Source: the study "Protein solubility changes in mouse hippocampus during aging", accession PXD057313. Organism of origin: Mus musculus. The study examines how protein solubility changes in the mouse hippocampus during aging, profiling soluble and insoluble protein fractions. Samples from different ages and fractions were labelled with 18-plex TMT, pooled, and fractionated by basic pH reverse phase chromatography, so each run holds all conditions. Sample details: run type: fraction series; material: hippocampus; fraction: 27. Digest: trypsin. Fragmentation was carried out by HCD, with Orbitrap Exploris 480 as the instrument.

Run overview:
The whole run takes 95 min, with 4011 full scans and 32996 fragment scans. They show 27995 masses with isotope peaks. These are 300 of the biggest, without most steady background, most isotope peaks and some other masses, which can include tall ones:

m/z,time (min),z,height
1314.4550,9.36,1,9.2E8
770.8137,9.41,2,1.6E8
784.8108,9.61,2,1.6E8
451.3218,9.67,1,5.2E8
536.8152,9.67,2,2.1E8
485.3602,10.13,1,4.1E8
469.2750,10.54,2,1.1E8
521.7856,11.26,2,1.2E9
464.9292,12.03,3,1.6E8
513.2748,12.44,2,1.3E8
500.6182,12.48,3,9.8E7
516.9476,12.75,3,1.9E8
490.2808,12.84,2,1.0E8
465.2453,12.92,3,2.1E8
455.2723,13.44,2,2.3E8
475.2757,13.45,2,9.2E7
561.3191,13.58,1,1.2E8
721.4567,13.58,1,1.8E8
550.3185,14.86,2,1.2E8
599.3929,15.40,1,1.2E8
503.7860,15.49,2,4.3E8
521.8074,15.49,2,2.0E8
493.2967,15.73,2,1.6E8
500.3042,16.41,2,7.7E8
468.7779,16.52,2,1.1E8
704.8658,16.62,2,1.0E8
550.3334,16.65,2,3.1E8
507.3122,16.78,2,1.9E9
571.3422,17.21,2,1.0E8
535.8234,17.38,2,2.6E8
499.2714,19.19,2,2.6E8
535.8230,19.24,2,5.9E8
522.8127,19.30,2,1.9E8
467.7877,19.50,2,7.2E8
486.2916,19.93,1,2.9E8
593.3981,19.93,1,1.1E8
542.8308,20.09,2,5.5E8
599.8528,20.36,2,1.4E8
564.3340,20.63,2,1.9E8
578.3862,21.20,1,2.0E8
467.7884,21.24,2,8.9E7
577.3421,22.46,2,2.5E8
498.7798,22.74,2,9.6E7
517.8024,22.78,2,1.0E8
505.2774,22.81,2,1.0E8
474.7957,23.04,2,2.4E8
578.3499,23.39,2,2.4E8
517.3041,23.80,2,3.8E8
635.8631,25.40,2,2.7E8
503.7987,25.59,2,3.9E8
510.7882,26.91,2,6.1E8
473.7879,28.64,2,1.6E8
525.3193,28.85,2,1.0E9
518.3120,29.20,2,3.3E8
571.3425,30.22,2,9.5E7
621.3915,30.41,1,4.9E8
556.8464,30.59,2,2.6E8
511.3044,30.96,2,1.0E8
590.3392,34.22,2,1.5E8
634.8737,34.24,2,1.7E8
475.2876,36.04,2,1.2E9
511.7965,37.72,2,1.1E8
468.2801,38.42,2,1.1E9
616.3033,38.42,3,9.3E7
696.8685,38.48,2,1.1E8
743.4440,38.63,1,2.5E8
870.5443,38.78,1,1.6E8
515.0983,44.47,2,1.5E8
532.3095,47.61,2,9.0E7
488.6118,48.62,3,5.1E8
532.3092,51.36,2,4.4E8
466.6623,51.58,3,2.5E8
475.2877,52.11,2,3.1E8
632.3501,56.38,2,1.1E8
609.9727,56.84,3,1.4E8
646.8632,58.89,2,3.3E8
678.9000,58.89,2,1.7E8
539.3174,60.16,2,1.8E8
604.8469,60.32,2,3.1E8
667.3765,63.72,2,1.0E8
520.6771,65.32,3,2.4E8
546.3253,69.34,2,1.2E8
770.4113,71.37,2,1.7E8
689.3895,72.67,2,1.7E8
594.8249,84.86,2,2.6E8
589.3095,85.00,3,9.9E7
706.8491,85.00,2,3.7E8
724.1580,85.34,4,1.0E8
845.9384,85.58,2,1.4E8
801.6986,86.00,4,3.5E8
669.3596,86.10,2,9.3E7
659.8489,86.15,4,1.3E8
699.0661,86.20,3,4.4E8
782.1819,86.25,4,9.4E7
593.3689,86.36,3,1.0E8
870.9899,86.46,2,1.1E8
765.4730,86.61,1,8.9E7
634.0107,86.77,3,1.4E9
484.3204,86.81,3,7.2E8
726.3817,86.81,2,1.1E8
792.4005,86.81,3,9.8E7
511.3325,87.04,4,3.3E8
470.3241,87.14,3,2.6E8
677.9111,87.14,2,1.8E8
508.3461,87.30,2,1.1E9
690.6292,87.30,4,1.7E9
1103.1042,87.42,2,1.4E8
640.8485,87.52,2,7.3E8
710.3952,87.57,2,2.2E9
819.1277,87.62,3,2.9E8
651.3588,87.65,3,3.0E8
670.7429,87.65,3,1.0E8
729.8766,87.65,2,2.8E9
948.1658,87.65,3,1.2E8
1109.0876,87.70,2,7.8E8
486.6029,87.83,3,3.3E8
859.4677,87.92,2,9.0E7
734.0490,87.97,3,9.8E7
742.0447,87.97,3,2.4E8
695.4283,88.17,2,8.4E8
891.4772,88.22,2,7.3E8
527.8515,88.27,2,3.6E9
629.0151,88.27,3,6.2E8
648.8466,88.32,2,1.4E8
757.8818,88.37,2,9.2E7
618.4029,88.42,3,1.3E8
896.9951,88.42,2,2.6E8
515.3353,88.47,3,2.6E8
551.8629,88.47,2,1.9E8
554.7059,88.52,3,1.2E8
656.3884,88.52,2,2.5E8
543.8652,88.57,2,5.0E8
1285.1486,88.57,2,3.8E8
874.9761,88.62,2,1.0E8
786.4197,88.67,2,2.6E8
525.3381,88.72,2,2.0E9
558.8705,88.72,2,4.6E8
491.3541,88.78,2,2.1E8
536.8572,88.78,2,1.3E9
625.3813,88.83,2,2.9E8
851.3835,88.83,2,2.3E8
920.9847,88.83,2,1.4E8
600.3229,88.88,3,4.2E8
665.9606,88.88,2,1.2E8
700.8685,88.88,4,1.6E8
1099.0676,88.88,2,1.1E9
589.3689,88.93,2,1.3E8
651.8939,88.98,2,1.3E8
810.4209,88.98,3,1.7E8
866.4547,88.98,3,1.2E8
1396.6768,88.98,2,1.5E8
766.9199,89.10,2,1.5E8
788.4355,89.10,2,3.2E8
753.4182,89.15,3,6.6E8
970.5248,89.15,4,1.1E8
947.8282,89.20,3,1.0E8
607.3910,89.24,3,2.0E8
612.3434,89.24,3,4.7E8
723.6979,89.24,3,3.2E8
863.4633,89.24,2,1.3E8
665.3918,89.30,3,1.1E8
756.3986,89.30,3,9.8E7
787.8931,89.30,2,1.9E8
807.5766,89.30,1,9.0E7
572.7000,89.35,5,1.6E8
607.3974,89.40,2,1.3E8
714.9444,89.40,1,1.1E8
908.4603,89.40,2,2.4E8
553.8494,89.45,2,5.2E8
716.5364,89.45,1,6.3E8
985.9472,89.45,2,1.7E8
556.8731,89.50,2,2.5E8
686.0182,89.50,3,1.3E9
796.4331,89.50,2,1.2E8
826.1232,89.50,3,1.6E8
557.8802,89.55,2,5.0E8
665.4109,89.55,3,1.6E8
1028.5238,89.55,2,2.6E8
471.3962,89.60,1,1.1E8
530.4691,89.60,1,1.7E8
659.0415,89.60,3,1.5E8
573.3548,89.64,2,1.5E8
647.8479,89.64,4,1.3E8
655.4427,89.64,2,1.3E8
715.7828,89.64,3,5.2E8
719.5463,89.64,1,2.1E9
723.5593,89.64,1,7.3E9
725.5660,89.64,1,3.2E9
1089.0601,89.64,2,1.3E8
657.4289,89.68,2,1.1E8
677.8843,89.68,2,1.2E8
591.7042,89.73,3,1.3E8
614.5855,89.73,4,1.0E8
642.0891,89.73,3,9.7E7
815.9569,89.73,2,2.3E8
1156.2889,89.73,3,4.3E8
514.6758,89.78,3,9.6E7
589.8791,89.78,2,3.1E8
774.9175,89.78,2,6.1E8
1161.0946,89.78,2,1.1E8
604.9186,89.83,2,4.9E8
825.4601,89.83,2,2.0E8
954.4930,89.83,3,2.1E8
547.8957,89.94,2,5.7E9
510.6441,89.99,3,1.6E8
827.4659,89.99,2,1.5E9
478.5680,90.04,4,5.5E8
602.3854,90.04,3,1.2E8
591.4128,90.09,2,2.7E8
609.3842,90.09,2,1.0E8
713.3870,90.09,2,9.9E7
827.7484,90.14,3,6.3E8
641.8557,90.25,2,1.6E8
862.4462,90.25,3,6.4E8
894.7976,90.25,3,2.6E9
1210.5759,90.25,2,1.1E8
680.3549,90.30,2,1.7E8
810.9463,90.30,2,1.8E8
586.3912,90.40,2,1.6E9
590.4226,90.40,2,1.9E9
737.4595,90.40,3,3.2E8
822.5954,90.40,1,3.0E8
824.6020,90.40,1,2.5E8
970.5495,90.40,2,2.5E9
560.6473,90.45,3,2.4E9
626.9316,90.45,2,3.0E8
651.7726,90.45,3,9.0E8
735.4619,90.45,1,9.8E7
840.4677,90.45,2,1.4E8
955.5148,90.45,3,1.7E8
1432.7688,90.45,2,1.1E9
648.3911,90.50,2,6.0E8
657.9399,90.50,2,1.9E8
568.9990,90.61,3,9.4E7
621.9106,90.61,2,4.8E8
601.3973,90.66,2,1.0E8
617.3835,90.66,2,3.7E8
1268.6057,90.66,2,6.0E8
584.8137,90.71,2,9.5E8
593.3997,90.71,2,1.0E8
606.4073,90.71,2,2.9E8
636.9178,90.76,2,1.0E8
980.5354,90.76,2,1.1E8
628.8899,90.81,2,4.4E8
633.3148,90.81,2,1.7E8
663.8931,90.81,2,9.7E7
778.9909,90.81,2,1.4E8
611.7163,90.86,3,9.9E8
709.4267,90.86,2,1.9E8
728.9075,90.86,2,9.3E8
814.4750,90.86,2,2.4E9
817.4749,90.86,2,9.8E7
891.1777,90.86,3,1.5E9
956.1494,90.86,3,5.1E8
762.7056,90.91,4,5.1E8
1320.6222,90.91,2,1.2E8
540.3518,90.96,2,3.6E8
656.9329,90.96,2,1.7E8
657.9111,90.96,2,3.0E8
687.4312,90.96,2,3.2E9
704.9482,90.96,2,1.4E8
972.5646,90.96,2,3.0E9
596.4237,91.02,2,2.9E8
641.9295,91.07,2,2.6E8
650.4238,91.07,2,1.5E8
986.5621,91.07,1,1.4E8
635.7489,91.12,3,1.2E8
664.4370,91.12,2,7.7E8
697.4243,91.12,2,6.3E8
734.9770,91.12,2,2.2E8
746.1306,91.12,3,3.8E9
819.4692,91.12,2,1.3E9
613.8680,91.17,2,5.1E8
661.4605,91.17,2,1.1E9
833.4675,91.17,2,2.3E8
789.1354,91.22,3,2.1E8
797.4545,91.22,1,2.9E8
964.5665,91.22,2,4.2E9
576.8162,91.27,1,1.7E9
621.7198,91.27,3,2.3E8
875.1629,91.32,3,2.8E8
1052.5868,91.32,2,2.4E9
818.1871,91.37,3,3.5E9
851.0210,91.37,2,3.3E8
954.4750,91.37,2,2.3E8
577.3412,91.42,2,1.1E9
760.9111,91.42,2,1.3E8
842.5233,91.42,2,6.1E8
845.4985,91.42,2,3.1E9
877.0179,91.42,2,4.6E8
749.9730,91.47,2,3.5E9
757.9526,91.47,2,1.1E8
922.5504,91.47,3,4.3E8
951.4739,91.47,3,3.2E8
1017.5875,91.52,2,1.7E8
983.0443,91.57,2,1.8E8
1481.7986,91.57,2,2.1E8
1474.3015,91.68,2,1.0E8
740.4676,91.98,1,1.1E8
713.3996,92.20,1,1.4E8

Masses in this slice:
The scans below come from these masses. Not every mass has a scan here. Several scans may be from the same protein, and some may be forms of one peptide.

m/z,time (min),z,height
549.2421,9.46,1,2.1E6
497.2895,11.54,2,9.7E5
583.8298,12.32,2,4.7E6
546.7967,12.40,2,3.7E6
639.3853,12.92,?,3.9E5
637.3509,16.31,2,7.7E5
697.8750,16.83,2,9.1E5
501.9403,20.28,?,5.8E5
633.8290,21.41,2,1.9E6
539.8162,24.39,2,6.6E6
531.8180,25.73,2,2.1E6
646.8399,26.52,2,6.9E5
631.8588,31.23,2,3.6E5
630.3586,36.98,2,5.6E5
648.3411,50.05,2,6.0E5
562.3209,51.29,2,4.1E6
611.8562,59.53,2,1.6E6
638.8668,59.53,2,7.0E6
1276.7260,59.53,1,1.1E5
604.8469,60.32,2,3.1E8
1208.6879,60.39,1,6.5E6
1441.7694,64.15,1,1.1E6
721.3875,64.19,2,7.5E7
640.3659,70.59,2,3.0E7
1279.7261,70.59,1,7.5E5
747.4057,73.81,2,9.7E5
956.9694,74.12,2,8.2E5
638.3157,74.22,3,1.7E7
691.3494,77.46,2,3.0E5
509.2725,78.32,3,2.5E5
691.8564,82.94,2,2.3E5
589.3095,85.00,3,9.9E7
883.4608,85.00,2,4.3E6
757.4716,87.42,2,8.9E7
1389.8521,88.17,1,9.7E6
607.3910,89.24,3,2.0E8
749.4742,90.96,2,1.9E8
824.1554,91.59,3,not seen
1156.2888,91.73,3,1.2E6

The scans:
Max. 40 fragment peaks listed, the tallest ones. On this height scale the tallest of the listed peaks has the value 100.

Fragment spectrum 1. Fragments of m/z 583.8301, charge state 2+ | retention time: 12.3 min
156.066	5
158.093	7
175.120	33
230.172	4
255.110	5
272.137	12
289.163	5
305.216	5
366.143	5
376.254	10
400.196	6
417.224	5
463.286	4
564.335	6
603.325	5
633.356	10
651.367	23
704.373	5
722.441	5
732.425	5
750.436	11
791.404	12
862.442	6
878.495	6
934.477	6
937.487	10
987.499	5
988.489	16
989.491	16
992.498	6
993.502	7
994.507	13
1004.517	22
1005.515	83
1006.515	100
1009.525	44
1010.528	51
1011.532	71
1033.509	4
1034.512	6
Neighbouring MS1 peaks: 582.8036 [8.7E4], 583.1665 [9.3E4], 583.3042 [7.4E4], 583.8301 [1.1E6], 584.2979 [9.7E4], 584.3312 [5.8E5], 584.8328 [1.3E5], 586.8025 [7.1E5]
Potential peptides:
  [TMTpro]-ASTSVQNR [99%]
Annotated peaks: 175.120 [y1] | 289.163 [y2] | 417.224 [y3] | 603.325 [y5] | 704.373 [y6] | 791.404 [y7] | 376.254 [b1] | 463.286 [b2] | 564.335 [b3] | 651.367 [b4] | 750.436 [b5] | 878.495 [b6] | 158.093 [y1-NH3] | 272.137 [y2-NH3] | 400.196 [y3-NH3] | 633.356 [b4-H2O] | 732.425 [b5-H2O] | 722.441 [a5] | 305.216 [tag ion]

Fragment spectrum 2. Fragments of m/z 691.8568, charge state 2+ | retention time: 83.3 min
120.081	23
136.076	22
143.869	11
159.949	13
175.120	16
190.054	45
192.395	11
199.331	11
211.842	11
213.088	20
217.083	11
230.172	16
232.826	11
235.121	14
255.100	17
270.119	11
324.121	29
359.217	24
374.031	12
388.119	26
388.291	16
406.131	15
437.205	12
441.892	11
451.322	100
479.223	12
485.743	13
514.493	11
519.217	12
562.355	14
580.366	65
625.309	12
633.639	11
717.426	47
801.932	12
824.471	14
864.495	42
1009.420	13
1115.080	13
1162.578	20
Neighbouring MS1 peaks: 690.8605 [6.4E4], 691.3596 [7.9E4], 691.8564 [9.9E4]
Potential peptides:
  [Acetyl]-M[Oxidation]ESIFHEK[TMTpro] [99%]
Annotated peaks: 451.322 [y1] | 580.366 [y2] | 717.426 [y3] | 864.495 [y4] | 190.054 [b1] | 406.131 [b3] | 519.217 [b4] | 562.355 [y2-H2O] | 255.100 [b2-CH4SO] | 388.119 [b3-H2O] | 217.083 [internal-ES] | 120.081 [Imm-F]

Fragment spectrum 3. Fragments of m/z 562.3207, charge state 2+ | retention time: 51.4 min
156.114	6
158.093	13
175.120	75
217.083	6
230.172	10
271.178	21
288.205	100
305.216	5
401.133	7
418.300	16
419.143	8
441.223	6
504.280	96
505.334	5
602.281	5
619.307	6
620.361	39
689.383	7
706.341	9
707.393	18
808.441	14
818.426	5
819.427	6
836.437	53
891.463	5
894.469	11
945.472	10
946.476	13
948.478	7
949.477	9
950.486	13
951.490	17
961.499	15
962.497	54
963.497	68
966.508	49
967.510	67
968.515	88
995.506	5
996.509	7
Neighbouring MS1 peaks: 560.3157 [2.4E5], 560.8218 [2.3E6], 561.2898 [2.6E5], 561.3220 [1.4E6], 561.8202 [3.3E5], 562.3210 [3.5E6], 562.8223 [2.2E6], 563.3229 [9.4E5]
Potential peptides:
  [TMTpro]-LSDSEIR [99%]
Annotated peaks: 175.120 [y1] | 288.205 [y2] | 504.280 [y4] | 619.307 [y5] | 706.341 [y6] | 418.300 [b1] | 505.334 [b2] | 620.361 [b3] | 707.393 [b4] | 836.437 [b5] | 158.093 [y1-NH3] | 271.178 [y2-NH3] | 602.281 [y5-NH3] | 689.383 [b4-H2O] | 818.426 [b5-H2O] | 808.441 [a5] | 217.083 [internal-SE] | 419.143 [internal-SDSE] | 305.216 [tag ion]

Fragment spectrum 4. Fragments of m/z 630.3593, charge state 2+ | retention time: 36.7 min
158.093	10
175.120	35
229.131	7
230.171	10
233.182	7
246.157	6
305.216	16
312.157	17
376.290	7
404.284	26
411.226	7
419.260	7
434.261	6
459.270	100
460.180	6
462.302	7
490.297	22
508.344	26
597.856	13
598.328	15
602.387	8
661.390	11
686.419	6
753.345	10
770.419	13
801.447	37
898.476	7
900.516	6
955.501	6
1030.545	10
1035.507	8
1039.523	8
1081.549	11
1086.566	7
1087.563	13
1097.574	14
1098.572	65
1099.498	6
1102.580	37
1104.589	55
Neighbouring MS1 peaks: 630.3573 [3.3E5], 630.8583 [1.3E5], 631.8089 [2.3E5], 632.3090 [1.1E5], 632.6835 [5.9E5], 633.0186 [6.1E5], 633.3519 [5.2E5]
Potential peptides:
  [TMTpro]-GGAPVDVNAR [99%]
Annotated peaks: 175.120 [y1] | 246.157 [y2] | 459.270 [y4] | 770.419 [y7] | 898.476 [y9] | 419.260 [b2] | 490.297 [b3] | 686.419 [b5] | 801.447 [b6] | 900.516 [b7] | 158.093 [y1-NH3] | 229.131 [y2-NH3] | 462.302 [a3] | 312.157 [internal-PVD] | 411.226 [internal-PVDV] | 305.216 [tag ion]

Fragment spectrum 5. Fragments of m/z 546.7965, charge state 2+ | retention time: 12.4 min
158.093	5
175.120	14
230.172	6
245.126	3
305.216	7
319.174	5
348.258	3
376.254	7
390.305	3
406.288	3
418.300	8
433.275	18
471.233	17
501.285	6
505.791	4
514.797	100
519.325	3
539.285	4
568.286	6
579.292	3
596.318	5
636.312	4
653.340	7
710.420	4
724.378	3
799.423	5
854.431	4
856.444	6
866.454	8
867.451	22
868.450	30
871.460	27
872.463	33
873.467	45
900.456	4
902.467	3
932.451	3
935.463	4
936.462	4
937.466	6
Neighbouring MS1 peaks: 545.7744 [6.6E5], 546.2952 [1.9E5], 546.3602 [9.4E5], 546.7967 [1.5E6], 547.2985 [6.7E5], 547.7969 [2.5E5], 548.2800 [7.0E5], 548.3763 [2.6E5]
Potential peptides:
  [TMTpro]-AGPPM[Oxidation]GSR [90%]
Annotated peaks: 175.120 [y1] | 319.174 [y3] | 376.254 [b1] | 433.275 [b2] | 158.093 [y1-NH3] | 245.126 [y2-NH3] | 596.318 [y6-CH4SO] | 653.340 [y7-CH4SO] | 710.420 [b5-CH4SO] | 900.456 [b7-H2O] | 348.258 [a1] | 514.797 [precursor-CH4SO^2] | 305.216 [tag ion]

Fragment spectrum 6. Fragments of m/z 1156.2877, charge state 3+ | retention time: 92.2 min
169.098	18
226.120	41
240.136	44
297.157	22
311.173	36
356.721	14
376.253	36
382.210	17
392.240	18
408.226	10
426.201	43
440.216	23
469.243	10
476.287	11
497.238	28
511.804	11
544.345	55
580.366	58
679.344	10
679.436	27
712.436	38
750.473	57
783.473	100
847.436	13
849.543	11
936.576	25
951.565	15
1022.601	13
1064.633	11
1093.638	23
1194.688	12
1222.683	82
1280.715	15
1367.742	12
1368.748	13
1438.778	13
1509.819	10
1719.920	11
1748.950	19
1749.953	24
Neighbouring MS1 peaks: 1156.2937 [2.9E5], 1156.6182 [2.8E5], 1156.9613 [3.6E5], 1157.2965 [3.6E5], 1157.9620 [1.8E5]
Potential peptides:
  [TMTpro]-APAPAAPAAAEPQAEAPAAAASSEQSVAVK[TMTpro]E [99%]
Annotated peaks: 580.366 [y2] | 679.436 [y3] | 750.473 [y4] | 849.543 [y5] | 936.576 [y6] | 1064.633 [y7] | 1280.715 [y9] | 1367.742 [y10] | 1438.778 [y11] | 1509.819 [y12] | 1748.950 [y15] | 376.253 [b1] | 544.345 [b3] | 712.436 [b5] | 783.473 [b6] | 951.565 [b8] | 1022.601 [b9] | 1093.638 [b10] | 1222.683 [b11] | 1194.688 [a11] | 169.098 [internal-PA] | 226.120 [internal-PQ] | 240.136 [internal-APA] | 297.157 [internal-PQA] | 311.173 [internal-APAA] | 382.210 [internal-PAAAA] | 408.226 [internal-PAPAA] | 426.201 [internal-AEPQ] | 440.216 [internal-PAAAE] | 469.243 [internal-PAAAAS] | 497.238 [internal-PQAEA] | 1368.748 [y10 iso1] | 1749.953 [y15 iso1]

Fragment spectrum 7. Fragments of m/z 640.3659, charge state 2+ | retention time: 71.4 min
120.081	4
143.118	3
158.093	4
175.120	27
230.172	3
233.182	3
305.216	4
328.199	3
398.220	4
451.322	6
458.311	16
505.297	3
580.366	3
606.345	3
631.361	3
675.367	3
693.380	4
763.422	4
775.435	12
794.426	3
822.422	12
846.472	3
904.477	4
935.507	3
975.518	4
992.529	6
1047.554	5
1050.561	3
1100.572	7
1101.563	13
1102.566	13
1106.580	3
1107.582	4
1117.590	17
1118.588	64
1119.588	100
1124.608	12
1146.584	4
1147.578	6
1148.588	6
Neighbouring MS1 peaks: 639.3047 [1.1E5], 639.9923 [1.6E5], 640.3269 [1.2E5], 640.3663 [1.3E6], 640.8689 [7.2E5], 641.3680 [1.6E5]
Potential peptides:
  [TMTpro]-AETSELGLR [99%]
Annotated peaks: 175.120 [y1] | 458.311 [y4] | 775.435 [y7] | 904.477 [y8] | 505.297 [b2] | 606.345 [b3] | 693.380 [b4] | 822.422 [b5] | 935.507 [b6] | 992.529 [b7] | 158.093 [y1-NH3] | 328.199 [y3-NH3] | 675.367 [b4-H2O] | 794.426 [a5] | 631.361 [precursor-H2O^2] | 305.216 [tag ion]

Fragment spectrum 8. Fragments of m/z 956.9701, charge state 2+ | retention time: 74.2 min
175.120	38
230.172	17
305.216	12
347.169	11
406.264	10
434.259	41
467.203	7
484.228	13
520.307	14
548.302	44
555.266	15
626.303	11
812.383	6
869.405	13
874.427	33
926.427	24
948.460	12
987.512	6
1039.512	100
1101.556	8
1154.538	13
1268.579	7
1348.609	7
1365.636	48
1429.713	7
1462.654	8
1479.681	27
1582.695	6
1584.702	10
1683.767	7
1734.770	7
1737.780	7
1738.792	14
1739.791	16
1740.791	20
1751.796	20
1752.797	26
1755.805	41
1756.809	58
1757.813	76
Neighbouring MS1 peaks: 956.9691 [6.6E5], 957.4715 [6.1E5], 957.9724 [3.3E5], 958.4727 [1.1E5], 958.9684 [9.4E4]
Potential peptides:
  [TMTpro]-ENPNDLGGWAAHGDR [99%]
Annotated peaks: 175.120 [y1] | 347.169 [y3] | 484.228 [y4] | 555.266 [y5] | 626.303 [y6] | 812.383 [y7] | 869.405 [y8] | 926.427 [y9] | 1039.512 [y10] | 1154.538 [y11] | 1268.579 [y12] | 1365.636 [y13] | 1479.681 [y14] | 434.259 [b1] | 548.302 [b2] | 874.427 [b5] | 987.512 [b6] | 1101.556 [b8] | 1429.713 [b11] | 467.203 [y4-NH3] | 1348.609 [y13-NH3] | 1462.654 [y14-NH3] | 406.264 [a1] | 520.307 [a2] | 948.460 [precursor-NH3^2] | 305.216 [tag ion]

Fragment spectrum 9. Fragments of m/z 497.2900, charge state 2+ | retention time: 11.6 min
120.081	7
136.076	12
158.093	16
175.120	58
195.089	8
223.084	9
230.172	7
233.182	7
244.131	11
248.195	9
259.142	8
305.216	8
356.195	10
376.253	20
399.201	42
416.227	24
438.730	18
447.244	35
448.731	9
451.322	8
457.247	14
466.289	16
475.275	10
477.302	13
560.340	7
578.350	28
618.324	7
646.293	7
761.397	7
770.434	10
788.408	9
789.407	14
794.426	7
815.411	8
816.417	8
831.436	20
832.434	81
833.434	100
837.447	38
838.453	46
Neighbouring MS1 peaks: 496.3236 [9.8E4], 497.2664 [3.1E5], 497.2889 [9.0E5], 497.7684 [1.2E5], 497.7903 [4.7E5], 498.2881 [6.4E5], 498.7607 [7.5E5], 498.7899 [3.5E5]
Potential peptides:
  [TMTpro]-ATTPGSR [95%]
Annotated peaks: 175.120 [y1] | 416.227 [y4] | 259.142 [y5^2] | 618.324 [y6] | 376.253 [b1] | 477.302 [b2] | 578.350 [b3] | 158.093 [y1-NH3] | 399.201 [y4-NH3] | 560.340 [b3-H2O] | 305.216 [tag ion]

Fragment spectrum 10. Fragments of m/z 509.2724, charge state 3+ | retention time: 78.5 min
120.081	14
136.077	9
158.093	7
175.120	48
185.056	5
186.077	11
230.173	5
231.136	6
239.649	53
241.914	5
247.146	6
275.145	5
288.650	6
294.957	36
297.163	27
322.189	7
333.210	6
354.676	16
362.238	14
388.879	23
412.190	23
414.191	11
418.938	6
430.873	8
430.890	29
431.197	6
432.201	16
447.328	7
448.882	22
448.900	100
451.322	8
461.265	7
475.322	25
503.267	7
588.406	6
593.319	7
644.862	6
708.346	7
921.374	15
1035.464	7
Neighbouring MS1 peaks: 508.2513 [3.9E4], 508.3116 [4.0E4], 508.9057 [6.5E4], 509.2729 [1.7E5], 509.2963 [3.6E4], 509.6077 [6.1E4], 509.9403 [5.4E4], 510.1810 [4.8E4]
Potential peptides:
  [TMTpro]-GIIDDDDFRR [99%]
Annotated peaks: 175.120 [y1] | 239.649 [y3^2] | 593.319 [y4] | 297.163 [y4^2] | 708.346 [y5] | 354.676 [y5^2] | 412.190 [y6^2] | 362.238 [b1] | 475.322 [b2] | 588.406 [b3] | 158.093 [y1-NH3] | 461.265 [y3-NH3] | 231.136 [y3-NH3^2] | 288.650 [y4-NH3^2] | 921.374 [y7-NH3] | 447.328 [a2] | 503.267 [precursor-H2O^3] | 120.081 [Imm-F]

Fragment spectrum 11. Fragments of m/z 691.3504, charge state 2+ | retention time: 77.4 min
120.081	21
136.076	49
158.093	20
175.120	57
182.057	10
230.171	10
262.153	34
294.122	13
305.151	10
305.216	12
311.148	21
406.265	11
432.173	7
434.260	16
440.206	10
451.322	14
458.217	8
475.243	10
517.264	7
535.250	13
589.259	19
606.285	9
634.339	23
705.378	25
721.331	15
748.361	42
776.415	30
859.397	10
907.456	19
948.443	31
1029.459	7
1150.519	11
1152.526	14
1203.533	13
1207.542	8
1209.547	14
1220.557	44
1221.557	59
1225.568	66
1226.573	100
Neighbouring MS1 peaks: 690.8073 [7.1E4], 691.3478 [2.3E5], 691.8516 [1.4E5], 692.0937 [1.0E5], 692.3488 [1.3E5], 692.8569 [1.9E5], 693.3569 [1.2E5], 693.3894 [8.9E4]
Potential peptides:
  [TMTpro]-EAEAAMFH[Oxidation]R [99%]
Annotated peaks: 175.120 [y1] | 475.243 [y3] | 606.285 [y4] | 748.361 [y6] | 948.443 [y8] | 434.260 [b1] | 634.339 [b3] | 705.378 [b4] | 776.415 [b5] | 907.456 [b6] | 158.093 [y1-NH3] | 311.148 [y2-NH3] | 458.217 [y3-NH3] | 589.259 [y4-NH3] | 859.397 [y7-H2O] | 406.265 [a1] | 432.173 [internal-MFH[Oxidation]] | 120.081 [Imm-F] | 305.216 [tag ion]

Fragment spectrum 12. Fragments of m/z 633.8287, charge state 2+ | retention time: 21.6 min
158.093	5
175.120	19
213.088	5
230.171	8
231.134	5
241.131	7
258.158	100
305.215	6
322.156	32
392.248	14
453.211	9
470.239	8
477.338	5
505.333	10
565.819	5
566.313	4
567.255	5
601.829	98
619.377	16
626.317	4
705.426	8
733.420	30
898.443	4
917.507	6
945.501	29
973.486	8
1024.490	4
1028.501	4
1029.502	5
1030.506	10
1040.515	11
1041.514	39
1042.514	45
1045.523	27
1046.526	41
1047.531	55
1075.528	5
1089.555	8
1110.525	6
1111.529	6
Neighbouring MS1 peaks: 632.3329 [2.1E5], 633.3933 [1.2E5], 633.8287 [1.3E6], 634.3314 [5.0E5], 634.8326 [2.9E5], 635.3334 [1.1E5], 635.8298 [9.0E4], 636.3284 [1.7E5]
Potential peptides:
  [TMTpro]-SINNPDM[Oxidation]R [99%]
Annotated peaks: 175.120 [y1] | 322.156 [y2] | 392.248 [b1] | 505.333 [b2] | 619.377 [b3] | 733.420 [b4] | 945.501 [b6] | 158.093 [y1-NH3] | 258.158 [y2-CH4SO] | 470.239 [y4-CH4SO] | 477.338 [a2] | 705.426 [a4] | 917.507 [a6] | 601.829 [precursor-CH4SO^2] | 305.215 [tag ion]

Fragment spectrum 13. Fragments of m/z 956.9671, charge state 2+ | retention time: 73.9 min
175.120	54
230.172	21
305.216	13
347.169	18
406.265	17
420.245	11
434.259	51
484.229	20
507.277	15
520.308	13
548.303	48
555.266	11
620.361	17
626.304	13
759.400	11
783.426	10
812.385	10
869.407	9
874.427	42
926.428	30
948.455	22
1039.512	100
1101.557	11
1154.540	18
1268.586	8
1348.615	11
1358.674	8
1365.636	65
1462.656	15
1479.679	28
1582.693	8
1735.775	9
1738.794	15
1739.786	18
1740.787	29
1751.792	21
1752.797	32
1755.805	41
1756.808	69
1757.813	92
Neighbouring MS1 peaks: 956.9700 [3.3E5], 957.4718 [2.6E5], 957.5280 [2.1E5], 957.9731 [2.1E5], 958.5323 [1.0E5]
The same precursor as scan 8 and at about the same time. The peaks in common include scan 8's y7, y8, y9, y10, y11, y12, y13 and y14.
Potential peptides:
  [TMTpro]-ENPNDLGGWAAHGDR [99%]
Annotated peaks: 175.120 [y1] | 347.169 [y3] | 484.229 [y4] | 555.266 [y5] | 626.304 [y6] | 812.385 [y7] | 869.407 [y8] | 926.428 [y9] | 1039.512 [y10] | 1154.540 [y11] | 1268.586 [y12] | 1365.636 [y13] | 1479.679 [y14] | 434.259 [b1] | 548.303 [b2] | 759.400 [b4] | 874.427 [b5] | 1101.557 [b8] | 1358.674 [b10] | 1348.615 [y13-NH3] | 1462.656 [y14-NH3] | 406.265 [a1] | 520.308 [a2] | 948.455 [precursor-NH3^2] | 305.216 [tag ion]

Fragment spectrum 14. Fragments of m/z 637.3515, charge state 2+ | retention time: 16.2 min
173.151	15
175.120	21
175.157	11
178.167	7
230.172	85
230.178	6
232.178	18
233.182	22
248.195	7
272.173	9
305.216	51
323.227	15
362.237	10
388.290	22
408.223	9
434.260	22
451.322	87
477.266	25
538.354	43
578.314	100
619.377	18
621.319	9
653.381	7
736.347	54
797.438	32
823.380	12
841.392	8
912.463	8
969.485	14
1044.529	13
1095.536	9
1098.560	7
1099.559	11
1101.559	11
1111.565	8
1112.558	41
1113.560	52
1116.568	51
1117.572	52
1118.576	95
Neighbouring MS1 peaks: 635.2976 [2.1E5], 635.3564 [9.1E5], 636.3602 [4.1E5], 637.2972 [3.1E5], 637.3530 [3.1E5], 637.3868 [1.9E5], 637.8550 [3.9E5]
Potential peptides:
  [TMTpro]-GDGSDSK[TMTpro] [99%]
Annotated peaks: 451.322 [y1] | 538.354 [y2] | 653.381 [y3] | 797.438 [y5] | 912.463 [y6] | 362.237 [b1] | 477.266 [b2] | 621.319 [b4] | 736.347 [b5] | 823.380 [b6] | 305.216 [tag ion]

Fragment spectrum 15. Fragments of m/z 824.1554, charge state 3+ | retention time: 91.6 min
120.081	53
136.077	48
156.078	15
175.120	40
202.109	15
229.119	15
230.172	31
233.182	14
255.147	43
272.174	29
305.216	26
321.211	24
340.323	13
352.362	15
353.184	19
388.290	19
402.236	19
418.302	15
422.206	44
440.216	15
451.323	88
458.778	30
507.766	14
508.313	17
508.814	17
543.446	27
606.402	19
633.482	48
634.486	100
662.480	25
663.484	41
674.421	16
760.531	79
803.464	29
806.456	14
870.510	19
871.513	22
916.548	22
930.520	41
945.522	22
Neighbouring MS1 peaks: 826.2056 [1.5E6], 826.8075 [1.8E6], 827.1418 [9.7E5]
Potential peptides:
  [TMTpro]-QIQELVEAIVLPMNHK[TMTpro] [90%]
Annotated peaks: 451.323 [y1] | 930.520 [y5] | 674.421 [b3] | 803.464 [b4] | 916.548 [b5] | 305.216 [tag ion]

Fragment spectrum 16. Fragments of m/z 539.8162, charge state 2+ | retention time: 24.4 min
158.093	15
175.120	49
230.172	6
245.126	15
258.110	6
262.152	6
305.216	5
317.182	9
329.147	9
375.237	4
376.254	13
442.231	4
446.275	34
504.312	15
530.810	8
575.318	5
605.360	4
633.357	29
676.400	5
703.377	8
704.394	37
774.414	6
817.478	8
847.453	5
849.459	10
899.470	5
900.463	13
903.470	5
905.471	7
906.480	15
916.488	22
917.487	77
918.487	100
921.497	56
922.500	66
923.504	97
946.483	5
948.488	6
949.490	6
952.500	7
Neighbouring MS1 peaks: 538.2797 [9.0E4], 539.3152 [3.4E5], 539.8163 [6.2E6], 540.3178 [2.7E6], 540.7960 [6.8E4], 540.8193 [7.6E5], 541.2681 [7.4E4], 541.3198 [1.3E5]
Potential peptides:
  [TMTpro]-AQEALSR [99%]
Annotated peaks: 175.120 [y1] | 262.152 [y2] | 375.237 [y3] | 446.275 [y4] | 575.318 [y5] | 703.377 [y6] | 376.254 [b1] | 504.312 [b2] | 633.357 [b3] | 704.394 [b4] | 817.478 [b5] | 158.093 [y1-NH3] | 245.126 [y2-NH3] | 605.360 [a3] | 676.400 [a4] | 530.810 [precursor-H2O^2] | 329.147 [internal-QEA] | 442.231 [internal-QEAL] | 305.216 [tag ion]

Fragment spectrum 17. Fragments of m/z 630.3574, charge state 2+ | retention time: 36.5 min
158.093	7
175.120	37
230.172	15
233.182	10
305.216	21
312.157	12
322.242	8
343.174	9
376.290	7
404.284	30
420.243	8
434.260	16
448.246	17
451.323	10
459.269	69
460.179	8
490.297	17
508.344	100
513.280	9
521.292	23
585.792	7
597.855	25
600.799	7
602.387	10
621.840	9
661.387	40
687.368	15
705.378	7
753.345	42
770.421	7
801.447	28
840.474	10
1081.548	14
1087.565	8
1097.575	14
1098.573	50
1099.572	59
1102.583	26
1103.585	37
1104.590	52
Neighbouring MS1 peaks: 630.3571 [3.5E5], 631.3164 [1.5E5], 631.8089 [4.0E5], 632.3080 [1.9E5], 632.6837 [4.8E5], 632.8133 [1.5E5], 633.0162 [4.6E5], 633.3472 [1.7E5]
The same precursor as scan 4 and at about the same time. The peaks in common include scan 4's b3, b6, y1, y4 and y7.
Potential peptides:
  [TMTpro]-GGAPVDVNAR [90%]
Annotated peaks: 175.120 [y1] | 459.269 [y4] | 770.421 [y7] | 490.297 [b3] | 801.447 [b6] | 158.093 [y1-NH3] | 343.174 [y3-NH3] | 621.840 [precursor-NH3^2] | 312.157 [internal-PVD] | 305.216 [tag ion]

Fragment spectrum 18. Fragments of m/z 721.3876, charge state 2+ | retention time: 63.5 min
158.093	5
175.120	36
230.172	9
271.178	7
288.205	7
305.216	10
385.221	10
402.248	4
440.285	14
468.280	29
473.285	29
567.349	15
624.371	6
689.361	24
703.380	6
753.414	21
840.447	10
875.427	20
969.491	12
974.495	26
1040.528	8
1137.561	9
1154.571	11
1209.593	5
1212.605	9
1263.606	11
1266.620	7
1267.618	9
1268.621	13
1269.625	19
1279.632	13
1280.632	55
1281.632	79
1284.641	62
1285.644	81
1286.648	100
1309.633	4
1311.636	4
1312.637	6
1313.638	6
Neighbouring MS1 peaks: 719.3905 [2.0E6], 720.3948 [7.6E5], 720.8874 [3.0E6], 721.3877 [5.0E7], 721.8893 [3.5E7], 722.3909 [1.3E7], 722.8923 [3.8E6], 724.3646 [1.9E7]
Potential peptides:
  [TMTpro]-YVGESEANIR [99%]
Annotated peaks: 175.120 [y1] | 288.205 [y2] | 402.248 [y3] | 473.285 [y4] | 689.361 [y6] | 875.427 [y8] | 974.495 [y9] | 468.280 [b1] | 567.349 [b2] | 624.371 [b3] | 753.414 [b4] | 840.447 [b5] | 969.491 [b6] | 1040.528 [b7] | 1154.571 [b8] | 158.093 [y1-NH3] | 271.178 [y2-NH3] | 385.221 [y3-NH3] | 440.285 [a1] | 305.216 [tag ion]

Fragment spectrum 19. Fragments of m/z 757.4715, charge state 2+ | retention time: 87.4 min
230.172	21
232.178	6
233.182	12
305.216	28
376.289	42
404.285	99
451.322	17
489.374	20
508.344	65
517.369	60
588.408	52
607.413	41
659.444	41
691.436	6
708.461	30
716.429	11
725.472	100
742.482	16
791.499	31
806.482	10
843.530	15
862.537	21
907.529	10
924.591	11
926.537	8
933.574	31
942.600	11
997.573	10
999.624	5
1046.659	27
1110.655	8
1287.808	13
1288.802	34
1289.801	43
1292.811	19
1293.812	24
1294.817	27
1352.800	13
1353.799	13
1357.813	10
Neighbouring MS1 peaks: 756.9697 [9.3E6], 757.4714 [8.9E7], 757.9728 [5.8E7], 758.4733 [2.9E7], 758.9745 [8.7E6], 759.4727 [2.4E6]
Potential peptides:
  [TMTpro]-VIAAM[Oxidation]TVGK[TMTpro] [98%]
Annotated peaks: 451.322 [y1] | 508.344 [y2] | 607.413 [y3] | 708.461 [y4] | 926.537 [y6] | 997.573 [y7] | 1110.655 [y8] | 404.285 [b1] | 517.369 [b2] | 588.408 [b3] | 659.444 [b4] | 806.482 [b5] | 907.529 [b6] | 691.436 [y4-NH3] | 791.499 [y5-CH4SO] | 862.537 [y6-CH4SO] | 933.574 [y7-CH4SO] | 1046.659 [y8-CH4SO] | 742.482 [b5-CH4SO] | 843.530 [b6-CH4SO] | 942.600 [b7-CH4SO] | 999.624 [b8-CH4SO] | 376.289 [a1] | 489.374 [a2] | 725.472 [precursor-CH4SO^2] | 305.216 [tag ion]

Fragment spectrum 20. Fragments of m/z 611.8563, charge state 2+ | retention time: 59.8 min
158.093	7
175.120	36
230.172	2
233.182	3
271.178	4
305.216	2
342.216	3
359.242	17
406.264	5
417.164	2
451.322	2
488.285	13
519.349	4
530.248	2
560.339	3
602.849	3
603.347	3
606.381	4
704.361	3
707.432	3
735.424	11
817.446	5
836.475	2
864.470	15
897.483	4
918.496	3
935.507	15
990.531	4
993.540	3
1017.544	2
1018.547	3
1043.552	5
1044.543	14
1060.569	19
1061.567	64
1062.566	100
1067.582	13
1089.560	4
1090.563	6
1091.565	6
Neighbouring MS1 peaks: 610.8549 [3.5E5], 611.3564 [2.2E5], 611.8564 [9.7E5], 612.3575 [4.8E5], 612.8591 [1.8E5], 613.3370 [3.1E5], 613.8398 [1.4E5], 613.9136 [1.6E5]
Potential peptides:
  [TMTpro]-TLSEEAIR [99%]
Annotated peaks: 175.120 [y1] | 359.242 [y3] | 488.285 [y4] | 704.361 [y6] | 817.446 [y7] | 406.264 [b1] | 519.349 [b2] | 606.381 [b3] | 735.424 [b4] | 864.470 [b5] | 935.507 [b6] | 158.093 [y1-NH3] | 271.178 [y2-NH3] | 342.216 [y3-NH3] | 707.432 [a4] | 836.475 [a5] | 602.849 [precursor-H2O^2] | 603.347 [precursor-NH3^2] | 417.164 [internal-SEEA] | 305.216 [tag ion]

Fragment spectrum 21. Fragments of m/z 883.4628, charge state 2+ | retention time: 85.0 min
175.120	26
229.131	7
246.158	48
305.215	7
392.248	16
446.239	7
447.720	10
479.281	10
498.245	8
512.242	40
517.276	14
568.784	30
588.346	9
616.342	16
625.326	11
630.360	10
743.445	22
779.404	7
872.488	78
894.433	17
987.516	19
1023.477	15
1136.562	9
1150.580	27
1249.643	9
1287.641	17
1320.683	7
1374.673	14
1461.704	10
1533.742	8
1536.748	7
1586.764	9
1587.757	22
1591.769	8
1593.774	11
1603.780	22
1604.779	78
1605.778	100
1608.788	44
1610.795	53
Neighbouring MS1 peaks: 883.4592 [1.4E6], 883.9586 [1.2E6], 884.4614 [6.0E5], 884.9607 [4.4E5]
Potential peptides:
  [TMTpro]-SSHYDELLAAEAR [99%]
Annotated peaks: 175.120 [y1] | 246.158 [y2] | 446.239 [y4] | 517.276 [y5] | 630.360 [y6] | 743.445 [y7] | 872.488 [y8] | 987.516 [y9] | 1150.580 [y10] | 1287.641 [y11] | 1374.673 [y12] | 392.248 [b1] | 479.281 [b2] | 616.342 [b3] | 779.404 [b4] | 894.433 [b5] | 1023.477 [b6] | 512.242 [b6^2] | 1136.562 [b7] | 568.784 [b7^2] | 1249.643 [b8] | 625.326 [b8^2] | 1320.683 [b9] | 229.131 [y2-NH3] | 588.346 [a3] | 305.215 [tag ion]

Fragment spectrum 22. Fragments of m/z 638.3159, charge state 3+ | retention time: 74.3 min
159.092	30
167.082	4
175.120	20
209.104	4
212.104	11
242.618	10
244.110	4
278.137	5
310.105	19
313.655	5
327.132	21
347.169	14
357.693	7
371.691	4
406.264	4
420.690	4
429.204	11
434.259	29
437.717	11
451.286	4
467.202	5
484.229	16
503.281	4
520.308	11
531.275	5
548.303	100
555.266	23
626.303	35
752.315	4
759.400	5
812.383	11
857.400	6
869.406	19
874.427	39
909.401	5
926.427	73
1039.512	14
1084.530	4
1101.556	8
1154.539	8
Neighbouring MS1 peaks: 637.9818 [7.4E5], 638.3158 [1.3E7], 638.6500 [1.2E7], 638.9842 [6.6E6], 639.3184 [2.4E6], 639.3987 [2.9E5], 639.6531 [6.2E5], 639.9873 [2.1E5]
The same neutral mass as scan 8, in a different charge state and at about the same time. Shared peaks include scan 8's y4, y5, y6, y7, y8, y9, y10 and y11.
Potential peptides:
  [TMTpro]-ENPNDLGGWAAHGDR [99%]
Annotated peaks: 175.120 [y1] | 347.169 [y3] | 484.229 [y4] | 242.618 [y4^2] | 555.266 [y5] | 278.137 [y5^2] | 626.303 [y6] | 313.655 [y6^2] | 812.383 [y7] | 869.406 [y8] | 926.427 [y9] | 1039.512 [y10] | 1154.539 [y11] | 434.259 [b1] | 548.303 [b2] | 759.400 [b4] | 874.427 [b5] | 1101.556 [b8] | 467.202 [y4-NH3] | 909.401 [y9-NH3] | 531.275 [b2-NH3] | 857.400 [b5-NH3] | 1084.530 [b8-NH3] | 406.264 [a1] | 520.308 [a2] | 209.104 [internal-AH] | 212.104 [internal-NP] | 244.110 [internal-GW] | 327.132 [internal-PND] | 159.092 [Imm-W]

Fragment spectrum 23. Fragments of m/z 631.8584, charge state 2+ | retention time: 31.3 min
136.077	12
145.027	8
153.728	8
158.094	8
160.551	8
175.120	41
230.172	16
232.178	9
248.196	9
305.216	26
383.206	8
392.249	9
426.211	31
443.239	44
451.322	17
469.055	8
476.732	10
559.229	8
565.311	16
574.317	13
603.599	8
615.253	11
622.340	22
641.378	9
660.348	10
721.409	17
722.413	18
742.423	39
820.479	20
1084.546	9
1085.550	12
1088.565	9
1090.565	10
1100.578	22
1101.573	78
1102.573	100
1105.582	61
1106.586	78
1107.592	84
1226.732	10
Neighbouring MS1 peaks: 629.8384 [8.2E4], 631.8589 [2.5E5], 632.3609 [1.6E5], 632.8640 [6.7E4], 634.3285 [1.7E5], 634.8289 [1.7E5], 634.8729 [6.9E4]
Potential peptides:
  [TMTpro]-SETVVPGNR [99%]
Annotated peaks: 175.120 [y1] | 443.239 [y4] | 641.378 [y6] | 742.423 [y7] | 392.249 [b1] | 622.340 [b3] | 721.409 [b4] | 820.479 [b5] | 158.094 [y1-NH3] | 426.211 [y4-NH3] | 305.216 [tag ion]

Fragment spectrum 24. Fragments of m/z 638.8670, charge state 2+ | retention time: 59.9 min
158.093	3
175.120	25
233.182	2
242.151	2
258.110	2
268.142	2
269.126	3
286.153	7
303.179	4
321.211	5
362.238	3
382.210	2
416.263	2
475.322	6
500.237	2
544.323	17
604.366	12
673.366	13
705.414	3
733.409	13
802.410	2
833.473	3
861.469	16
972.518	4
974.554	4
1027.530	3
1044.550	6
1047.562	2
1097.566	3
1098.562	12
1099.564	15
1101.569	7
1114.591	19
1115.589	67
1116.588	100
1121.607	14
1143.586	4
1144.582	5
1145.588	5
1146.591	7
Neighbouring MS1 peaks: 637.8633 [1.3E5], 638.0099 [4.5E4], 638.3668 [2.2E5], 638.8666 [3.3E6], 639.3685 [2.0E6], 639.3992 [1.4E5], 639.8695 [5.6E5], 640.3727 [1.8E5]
Potential peptides:
  [TMTpro]-GLEEQLQR [99%]
Annotated peaks: 175.120 [y1] | 303.179 [y2] | 416.263 [y3] | 544.323 [y4] | 673.366 [y5] | 802.410 [y6] | 362.238 [b1] | 475.322 [b2] | 604.366 [b3] | 733.409 [b4] | 861.469 [b5] | 974.554 [b6] | 158.093 [y1-NH3] | 286.153 [y2-NH3] | 705.414 [a4] | 833.473 [a5] | 500.237 [internal-LEEQ]

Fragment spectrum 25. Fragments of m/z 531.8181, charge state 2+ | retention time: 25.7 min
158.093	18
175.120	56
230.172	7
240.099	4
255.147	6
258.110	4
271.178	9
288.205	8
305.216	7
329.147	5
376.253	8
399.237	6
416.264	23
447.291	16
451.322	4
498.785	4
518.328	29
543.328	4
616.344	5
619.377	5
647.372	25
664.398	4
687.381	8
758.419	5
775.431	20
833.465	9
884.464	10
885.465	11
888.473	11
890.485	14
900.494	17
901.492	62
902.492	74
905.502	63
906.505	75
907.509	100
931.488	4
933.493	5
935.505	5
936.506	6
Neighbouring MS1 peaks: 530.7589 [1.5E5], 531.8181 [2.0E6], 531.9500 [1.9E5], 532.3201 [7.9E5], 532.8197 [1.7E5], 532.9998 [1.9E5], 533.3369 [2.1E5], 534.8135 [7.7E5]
Potential peptides:
  [TMTpro]-AAAEQLR [99%]
Annotated peaks: 175.120 [y1] | 288.205 [y2] | 416.264 [y3] | 616.344 [y5] | 687.381 [y6] | 376.253 [b1] | 447.291 [b2] | 518.328 [b3] | 647.372 [b4] | 775.431 [b5] | 158.093 [y1-NH3] | 271.178 [y2-NH3] | 399.237 [y3-NH3] | 619.377 [a4] | 329.147 [internal-AEQ] | 305.216 [tag ion]

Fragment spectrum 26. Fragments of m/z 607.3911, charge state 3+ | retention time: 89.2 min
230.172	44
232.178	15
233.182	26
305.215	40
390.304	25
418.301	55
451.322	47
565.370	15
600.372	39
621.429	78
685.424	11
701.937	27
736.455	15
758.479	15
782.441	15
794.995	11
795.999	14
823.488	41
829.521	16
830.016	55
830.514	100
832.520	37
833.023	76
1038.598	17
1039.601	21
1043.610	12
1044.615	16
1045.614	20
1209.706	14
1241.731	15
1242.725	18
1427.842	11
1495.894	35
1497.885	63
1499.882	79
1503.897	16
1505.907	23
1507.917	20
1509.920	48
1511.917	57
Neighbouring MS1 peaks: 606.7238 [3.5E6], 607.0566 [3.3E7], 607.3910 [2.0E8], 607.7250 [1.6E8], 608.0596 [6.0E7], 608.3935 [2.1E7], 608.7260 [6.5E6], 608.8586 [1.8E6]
Potential peptides:
  [TMTpro]-IFK[TMTpro]SDGLK[TMTpro] [99%]
Annotated peaks: 451.322 [y1] | 621.429 [y3] | 736.455 [y4] | 823.488 [y5] | 701.937 [y7^2] | 418.301 [b1] | 565.370 [b2] | 600.372 [b5^2] | 685.424 [b7^2] | 390.304 [a1] | 782.441 [internal-FK[TMTpro]SD] | 305.215 [tag ion]

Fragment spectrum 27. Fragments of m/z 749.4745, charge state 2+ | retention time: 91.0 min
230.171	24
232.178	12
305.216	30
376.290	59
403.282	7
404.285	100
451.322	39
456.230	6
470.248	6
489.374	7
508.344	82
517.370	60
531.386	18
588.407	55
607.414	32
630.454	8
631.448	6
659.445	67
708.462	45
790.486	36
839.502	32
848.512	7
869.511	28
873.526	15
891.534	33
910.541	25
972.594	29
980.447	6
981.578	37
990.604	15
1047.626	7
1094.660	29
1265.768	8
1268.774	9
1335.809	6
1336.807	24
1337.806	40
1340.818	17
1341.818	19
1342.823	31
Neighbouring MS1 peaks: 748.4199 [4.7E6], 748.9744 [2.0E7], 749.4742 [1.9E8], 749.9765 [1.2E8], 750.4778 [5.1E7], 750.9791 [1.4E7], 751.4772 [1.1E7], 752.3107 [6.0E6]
Relative to scan 19, the neutral mass is about 15.99 Da lighter. Shared peaks include scan 19's b1, b2, b3, b4, y1, y2, y3 and y4. Moved by the same mass: that scan's b5 to 790.486, b6 to 891.534, y6 to 910.541, y7 to 981.578, y8 to 1094.660.
Potential peptides:
  [TMTpro]-VIAAMTVGK[TMTpro] [99%]
Annotated peaks: 451.322 [y1] | 508.344 [y2] | 607.414 [y3] | 708.462 [y4] | 839.502 [y5] | 910.541 [y6] | 981.578 [y7] | 1094.660 [y8] | 404.285 [b1] | 517.370 [b2] | 588.407 [b3] | 659.445 [b4] | 790.486 [b5] | 891.534 [b6] | 990.604 [b7] | 1047.626 [b8] | 873.526 [b6-H2O] | 972.594 [b7-H2O] | 376.290 [a1] | 489.374 [a2] | 631.448 [a4] | 305.216 [tag ion]

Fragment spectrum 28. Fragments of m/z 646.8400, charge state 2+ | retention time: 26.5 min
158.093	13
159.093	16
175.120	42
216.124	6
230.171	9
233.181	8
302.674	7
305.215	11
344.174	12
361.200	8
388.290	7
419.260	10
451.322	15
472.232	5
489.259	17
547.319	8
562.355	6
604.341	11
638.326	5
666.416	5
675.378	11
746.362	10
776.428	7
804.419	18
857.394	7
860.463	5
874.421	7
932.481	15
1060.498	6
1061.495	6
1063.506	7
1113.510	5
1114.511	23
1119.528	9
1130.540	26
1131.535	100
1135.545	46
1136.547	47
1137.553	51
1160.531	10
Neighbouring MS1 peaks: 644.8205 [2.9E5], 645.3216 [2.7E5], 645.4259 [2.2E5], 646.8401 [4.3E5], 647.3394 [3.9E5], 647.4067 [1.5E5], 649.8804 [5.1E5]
Potential peptides:
  [TMTpro]-NQGAEQWR [99%]
Annotated peaks: 175.120 [y1] | 361.200 [y2] | 489.259 [y3] | 746.362 [y6] | 874.421 [y7] | 419.260 [b1] | 547.319 [b2] | 604.341 [b3] | 675.378 [b4] | 804.419 [b5] | 932.481 [b6] | 158.093 [y1-NH3] | 344.174 [y2-NH3] | 472.232 [y3-NH3] | 857.394 [y7-NH3] | 776.428 [a5] | 638.326 [precursor-NH3^2] | 159.093 [Imm-W] | 305.215 [tag ion]

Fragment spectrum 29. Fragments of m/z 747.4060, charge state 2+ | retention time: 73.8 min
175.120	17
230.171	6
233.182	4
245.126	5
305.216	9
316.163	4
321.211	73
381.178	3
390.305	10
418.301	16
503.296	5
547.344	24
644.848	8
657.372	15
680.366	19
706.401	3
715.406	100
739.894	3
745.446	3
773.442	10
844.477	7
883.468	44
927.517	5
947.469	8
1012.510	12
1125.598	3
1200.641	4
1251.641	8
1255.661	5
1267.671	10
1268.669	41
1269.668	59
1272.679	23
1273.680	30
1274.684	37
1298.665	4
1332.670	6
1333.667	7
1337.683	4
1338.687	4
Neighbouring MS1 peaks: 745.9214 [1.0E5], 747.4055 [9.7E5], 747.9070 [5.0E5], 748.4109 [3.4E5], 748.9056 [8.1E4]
Potential peptides:
  [TMTpro]-IEPEAM[Oxidation]LQSR [99%]
Annotated peaks: 175.120 [y1] | 503.296 [y4] | 947.469 [y8] | 418.301 [b1] | 547.344 [b2] | 773.442 [b4] | 844.477 [b5] | 245.126 [y2-NH3] | 657.372 [y6-CH4SO] | 883.468 [y8-CH4SO] | 1012.510 [y9-CH4SO] | 927.517 [b6-CH4SO] | 390.305 [a1] | 745.446 [a4] | 715.406 [precursor-CH4SO^2] | 305.216 [tag ion]

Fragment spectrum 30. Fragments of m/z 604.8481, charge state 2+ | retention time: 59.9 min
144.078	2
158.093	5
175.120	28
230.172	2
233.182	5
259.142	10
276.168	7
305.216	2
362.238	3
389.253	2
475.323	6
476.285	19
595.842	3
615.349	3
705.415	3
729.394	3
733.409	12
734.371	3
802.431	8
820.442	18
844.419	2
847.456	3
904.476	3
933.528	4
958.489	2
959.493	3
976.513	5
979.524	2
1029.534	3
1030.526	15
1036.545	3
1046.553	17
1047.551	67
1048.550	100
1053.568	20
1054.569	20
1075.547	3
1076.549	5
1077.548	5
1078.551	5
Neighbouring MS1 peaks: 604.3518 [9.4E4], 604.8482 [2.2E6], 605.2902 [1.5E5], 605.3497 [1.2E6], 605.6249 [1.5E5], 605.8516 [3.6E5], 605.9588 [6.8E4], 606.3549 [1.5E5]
Potential peptides:
  [TMTpro]-GLEESITR [99%]
Annotated peaks: 175.120 [y1] | 276.168 [y2] | 389.253 [y3] | 476.285 [y4] | 734.371 [y6] | 847.456 [y7] | 362.238 [b1] | 475.323 [b2] | 733.409 [b4] | 820.442 [b5] | 933.528 [b6] | 158.093 [y1-NH3] | 259.142 [y2-NH3] | 802.431 [b5-H2O] | 705.415 [a4] | 595.842 [precursor-H2O^2] | 305.216 [tag ion]

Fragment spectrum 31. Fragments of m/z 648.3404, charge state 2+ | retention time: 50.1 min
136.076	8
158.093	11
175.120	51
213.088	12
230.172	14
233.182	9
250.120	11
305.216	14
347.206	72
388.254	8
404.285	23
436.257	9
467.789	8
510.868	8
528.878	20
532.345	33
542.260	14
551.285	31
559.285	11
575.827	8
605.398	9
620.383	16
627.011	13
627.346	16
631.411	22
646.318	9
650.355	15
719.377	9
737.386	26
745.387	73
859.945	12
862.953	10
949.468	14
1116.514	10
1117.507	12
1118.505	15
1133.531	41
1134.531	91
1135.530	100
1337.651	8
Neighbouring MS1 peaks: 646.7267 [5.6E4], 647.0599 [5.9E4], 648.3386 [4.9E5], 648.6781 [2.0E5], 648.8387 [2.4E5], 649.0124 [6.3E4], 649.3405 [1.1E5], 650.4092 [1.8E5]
Potential peptides:
  [TMTpro]-MDVSPDATR [90%]
Annotated peaks: 175.120 [y1] | 347.206 [y3] | 559.285 [y5] | 646.318 [y6] | 745.387 [y7] | 436.257 [b1] | 551.285 [b2] | 650.355 [b3] | 737.386 [b4] | 949.468 [b6] | 158.093 [y1-NH3] | 542.260 [y5-NH3] | 719.377 [b4-H2O] | 305.216 [tag ion]

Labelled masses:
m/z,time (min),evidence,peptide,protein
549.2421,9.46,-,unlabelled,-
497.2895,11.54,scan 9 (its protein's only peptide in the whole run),[TMTpro]-ATTPGSR,Mast1 (rests on one peptide)
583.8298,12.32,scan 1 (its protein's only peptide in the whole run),[TMTpro]-ASTSVQNR,Atp8a1 (rests on one peptide)
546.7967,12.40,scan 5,[TMTpro]-AGPPM[Oxidation]GSR,Eif4h
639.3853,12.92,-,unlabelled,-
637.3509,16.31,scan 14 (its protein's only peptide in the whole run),[TMTpro]-GDGSDSK[TMTpro],Larp1 (rests on one peptide)
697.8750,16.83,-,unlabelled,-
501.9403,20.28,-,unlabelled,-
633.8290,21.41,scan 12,[TMTpro]-SINNPDM[Oxidation]R,Acly
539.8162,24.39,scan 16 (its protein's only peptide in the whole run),[TMTpro]-AQEALSR,Hip1r (rests on one peptide)
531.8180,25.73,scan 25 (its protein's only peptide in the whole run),[TMTpro]-AAAEQLR,B3gat3 (rests on one peptide)
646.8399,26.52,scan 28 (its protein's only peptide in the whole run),[TMTpro]-NQGAEQWR,Nckap1l (rests on one peptide)
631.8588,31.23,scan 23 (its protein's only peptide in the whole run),[TMTpro]-SETVVPGNR,Phf1 (rests on one peptide)
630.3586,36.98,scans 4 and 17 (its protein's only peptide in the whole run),[TMTpro]-GGAPVDVNAR,Sowaha (rests on one peptide)
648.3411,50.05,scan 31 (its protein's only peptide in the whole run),[TMTpro]-MDVSPDATR,Vwf (rests on one peptide)
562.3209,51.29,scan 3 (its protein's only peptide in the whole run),[TMTpro]-LSDSEIR,Cnnm1 (rests on one peptide)
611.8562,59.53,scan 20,[TMTpro]-TLSEEAIR,Crocc
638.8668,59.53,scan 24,[TMTpro]-GLEEQLQR,Crocc
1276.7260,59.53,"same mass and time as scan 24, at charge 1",[TMTpro]-GLEEQLQR,Crocc
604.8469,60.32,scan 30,[TMTpro]-GLEESITR,Palm
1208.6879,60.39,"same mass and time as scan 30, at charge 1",[TMTpro]-GLEESITR,Palm
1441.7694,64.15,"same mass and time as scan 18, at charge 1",[TMTpro]-YVGESEANIR,Nsf
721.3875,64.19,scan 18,[TMTpro]-YVGESEANIR,Nsf
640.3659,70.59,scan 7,[TMTpro]-AETSELGLR,Crocc
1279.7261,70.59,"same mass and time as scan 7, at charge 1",[TMTpro]-AETSELGLR,Crocc
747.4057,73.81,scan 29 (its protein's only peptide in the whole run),[TMTpro]-IEPEAM[Oxidation]LQSR,Epb41l1 (rests on one peptide)
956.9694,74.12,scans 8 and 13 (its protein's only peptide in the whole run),[TMTpro]-ENPNDLGGWAAHGDR,Rtn3 (rests on one peptide)
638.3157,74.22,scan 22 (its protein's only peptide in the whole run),[TMTpro]-ENPNDLGGWAAHGDR,Rtn3 (rests on one peptide)
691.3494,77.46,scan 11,[TMTpro]-EAEAAMFH[Oxidation]R,Pkm
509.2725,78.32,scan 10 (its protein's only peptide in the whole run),[TMTpro]-GIIDDDDFRR,Tut7 (rests on one peptide)
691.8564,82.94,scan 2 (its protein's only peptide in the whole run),[Acetyl]-M[Oxidation]ESIFHEK[TMTpro],Atxn3 (rests on one peptide)
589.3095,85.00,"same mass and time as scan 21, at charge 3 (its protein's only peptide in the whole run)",[TMTpro]-SSHYDELLAAEAR,Snd1 (rests on one peptide)
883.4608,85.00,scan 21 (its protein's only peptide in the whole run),[TMTpro]-SSHYDELLAAEAR,Snd1 (rests on one peptide)
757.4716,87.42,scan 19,[TMTpro]-VIAAM[Oxidation]TVGK[TMTpro],Ap2b1
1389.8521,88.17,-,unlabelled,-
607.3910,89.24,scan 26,[TMTpro]-IFK[TMTpro]SDGLK[TMTpro],Slc25a4
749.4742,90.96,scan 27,[TMTpro]-VIAAMTVGK[TMTpro],Ap2b1
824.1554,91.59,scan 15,[TMTpro]-QIQELVEAIVLPMNHK[TMTpro],Psmc3
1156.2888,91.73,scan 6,[TMTpro]-APAPAAPAAAEPQAEAPAAAASSEQSVAVK[TMTpro]E,Basp1

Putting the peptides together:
- Scans 7, 20 and 24: 3 peptides of Rootletin (Crocc, Q8CJ40). These scans cover residues 566-573, 895-902 and 1397-1405 of its 2009 residues.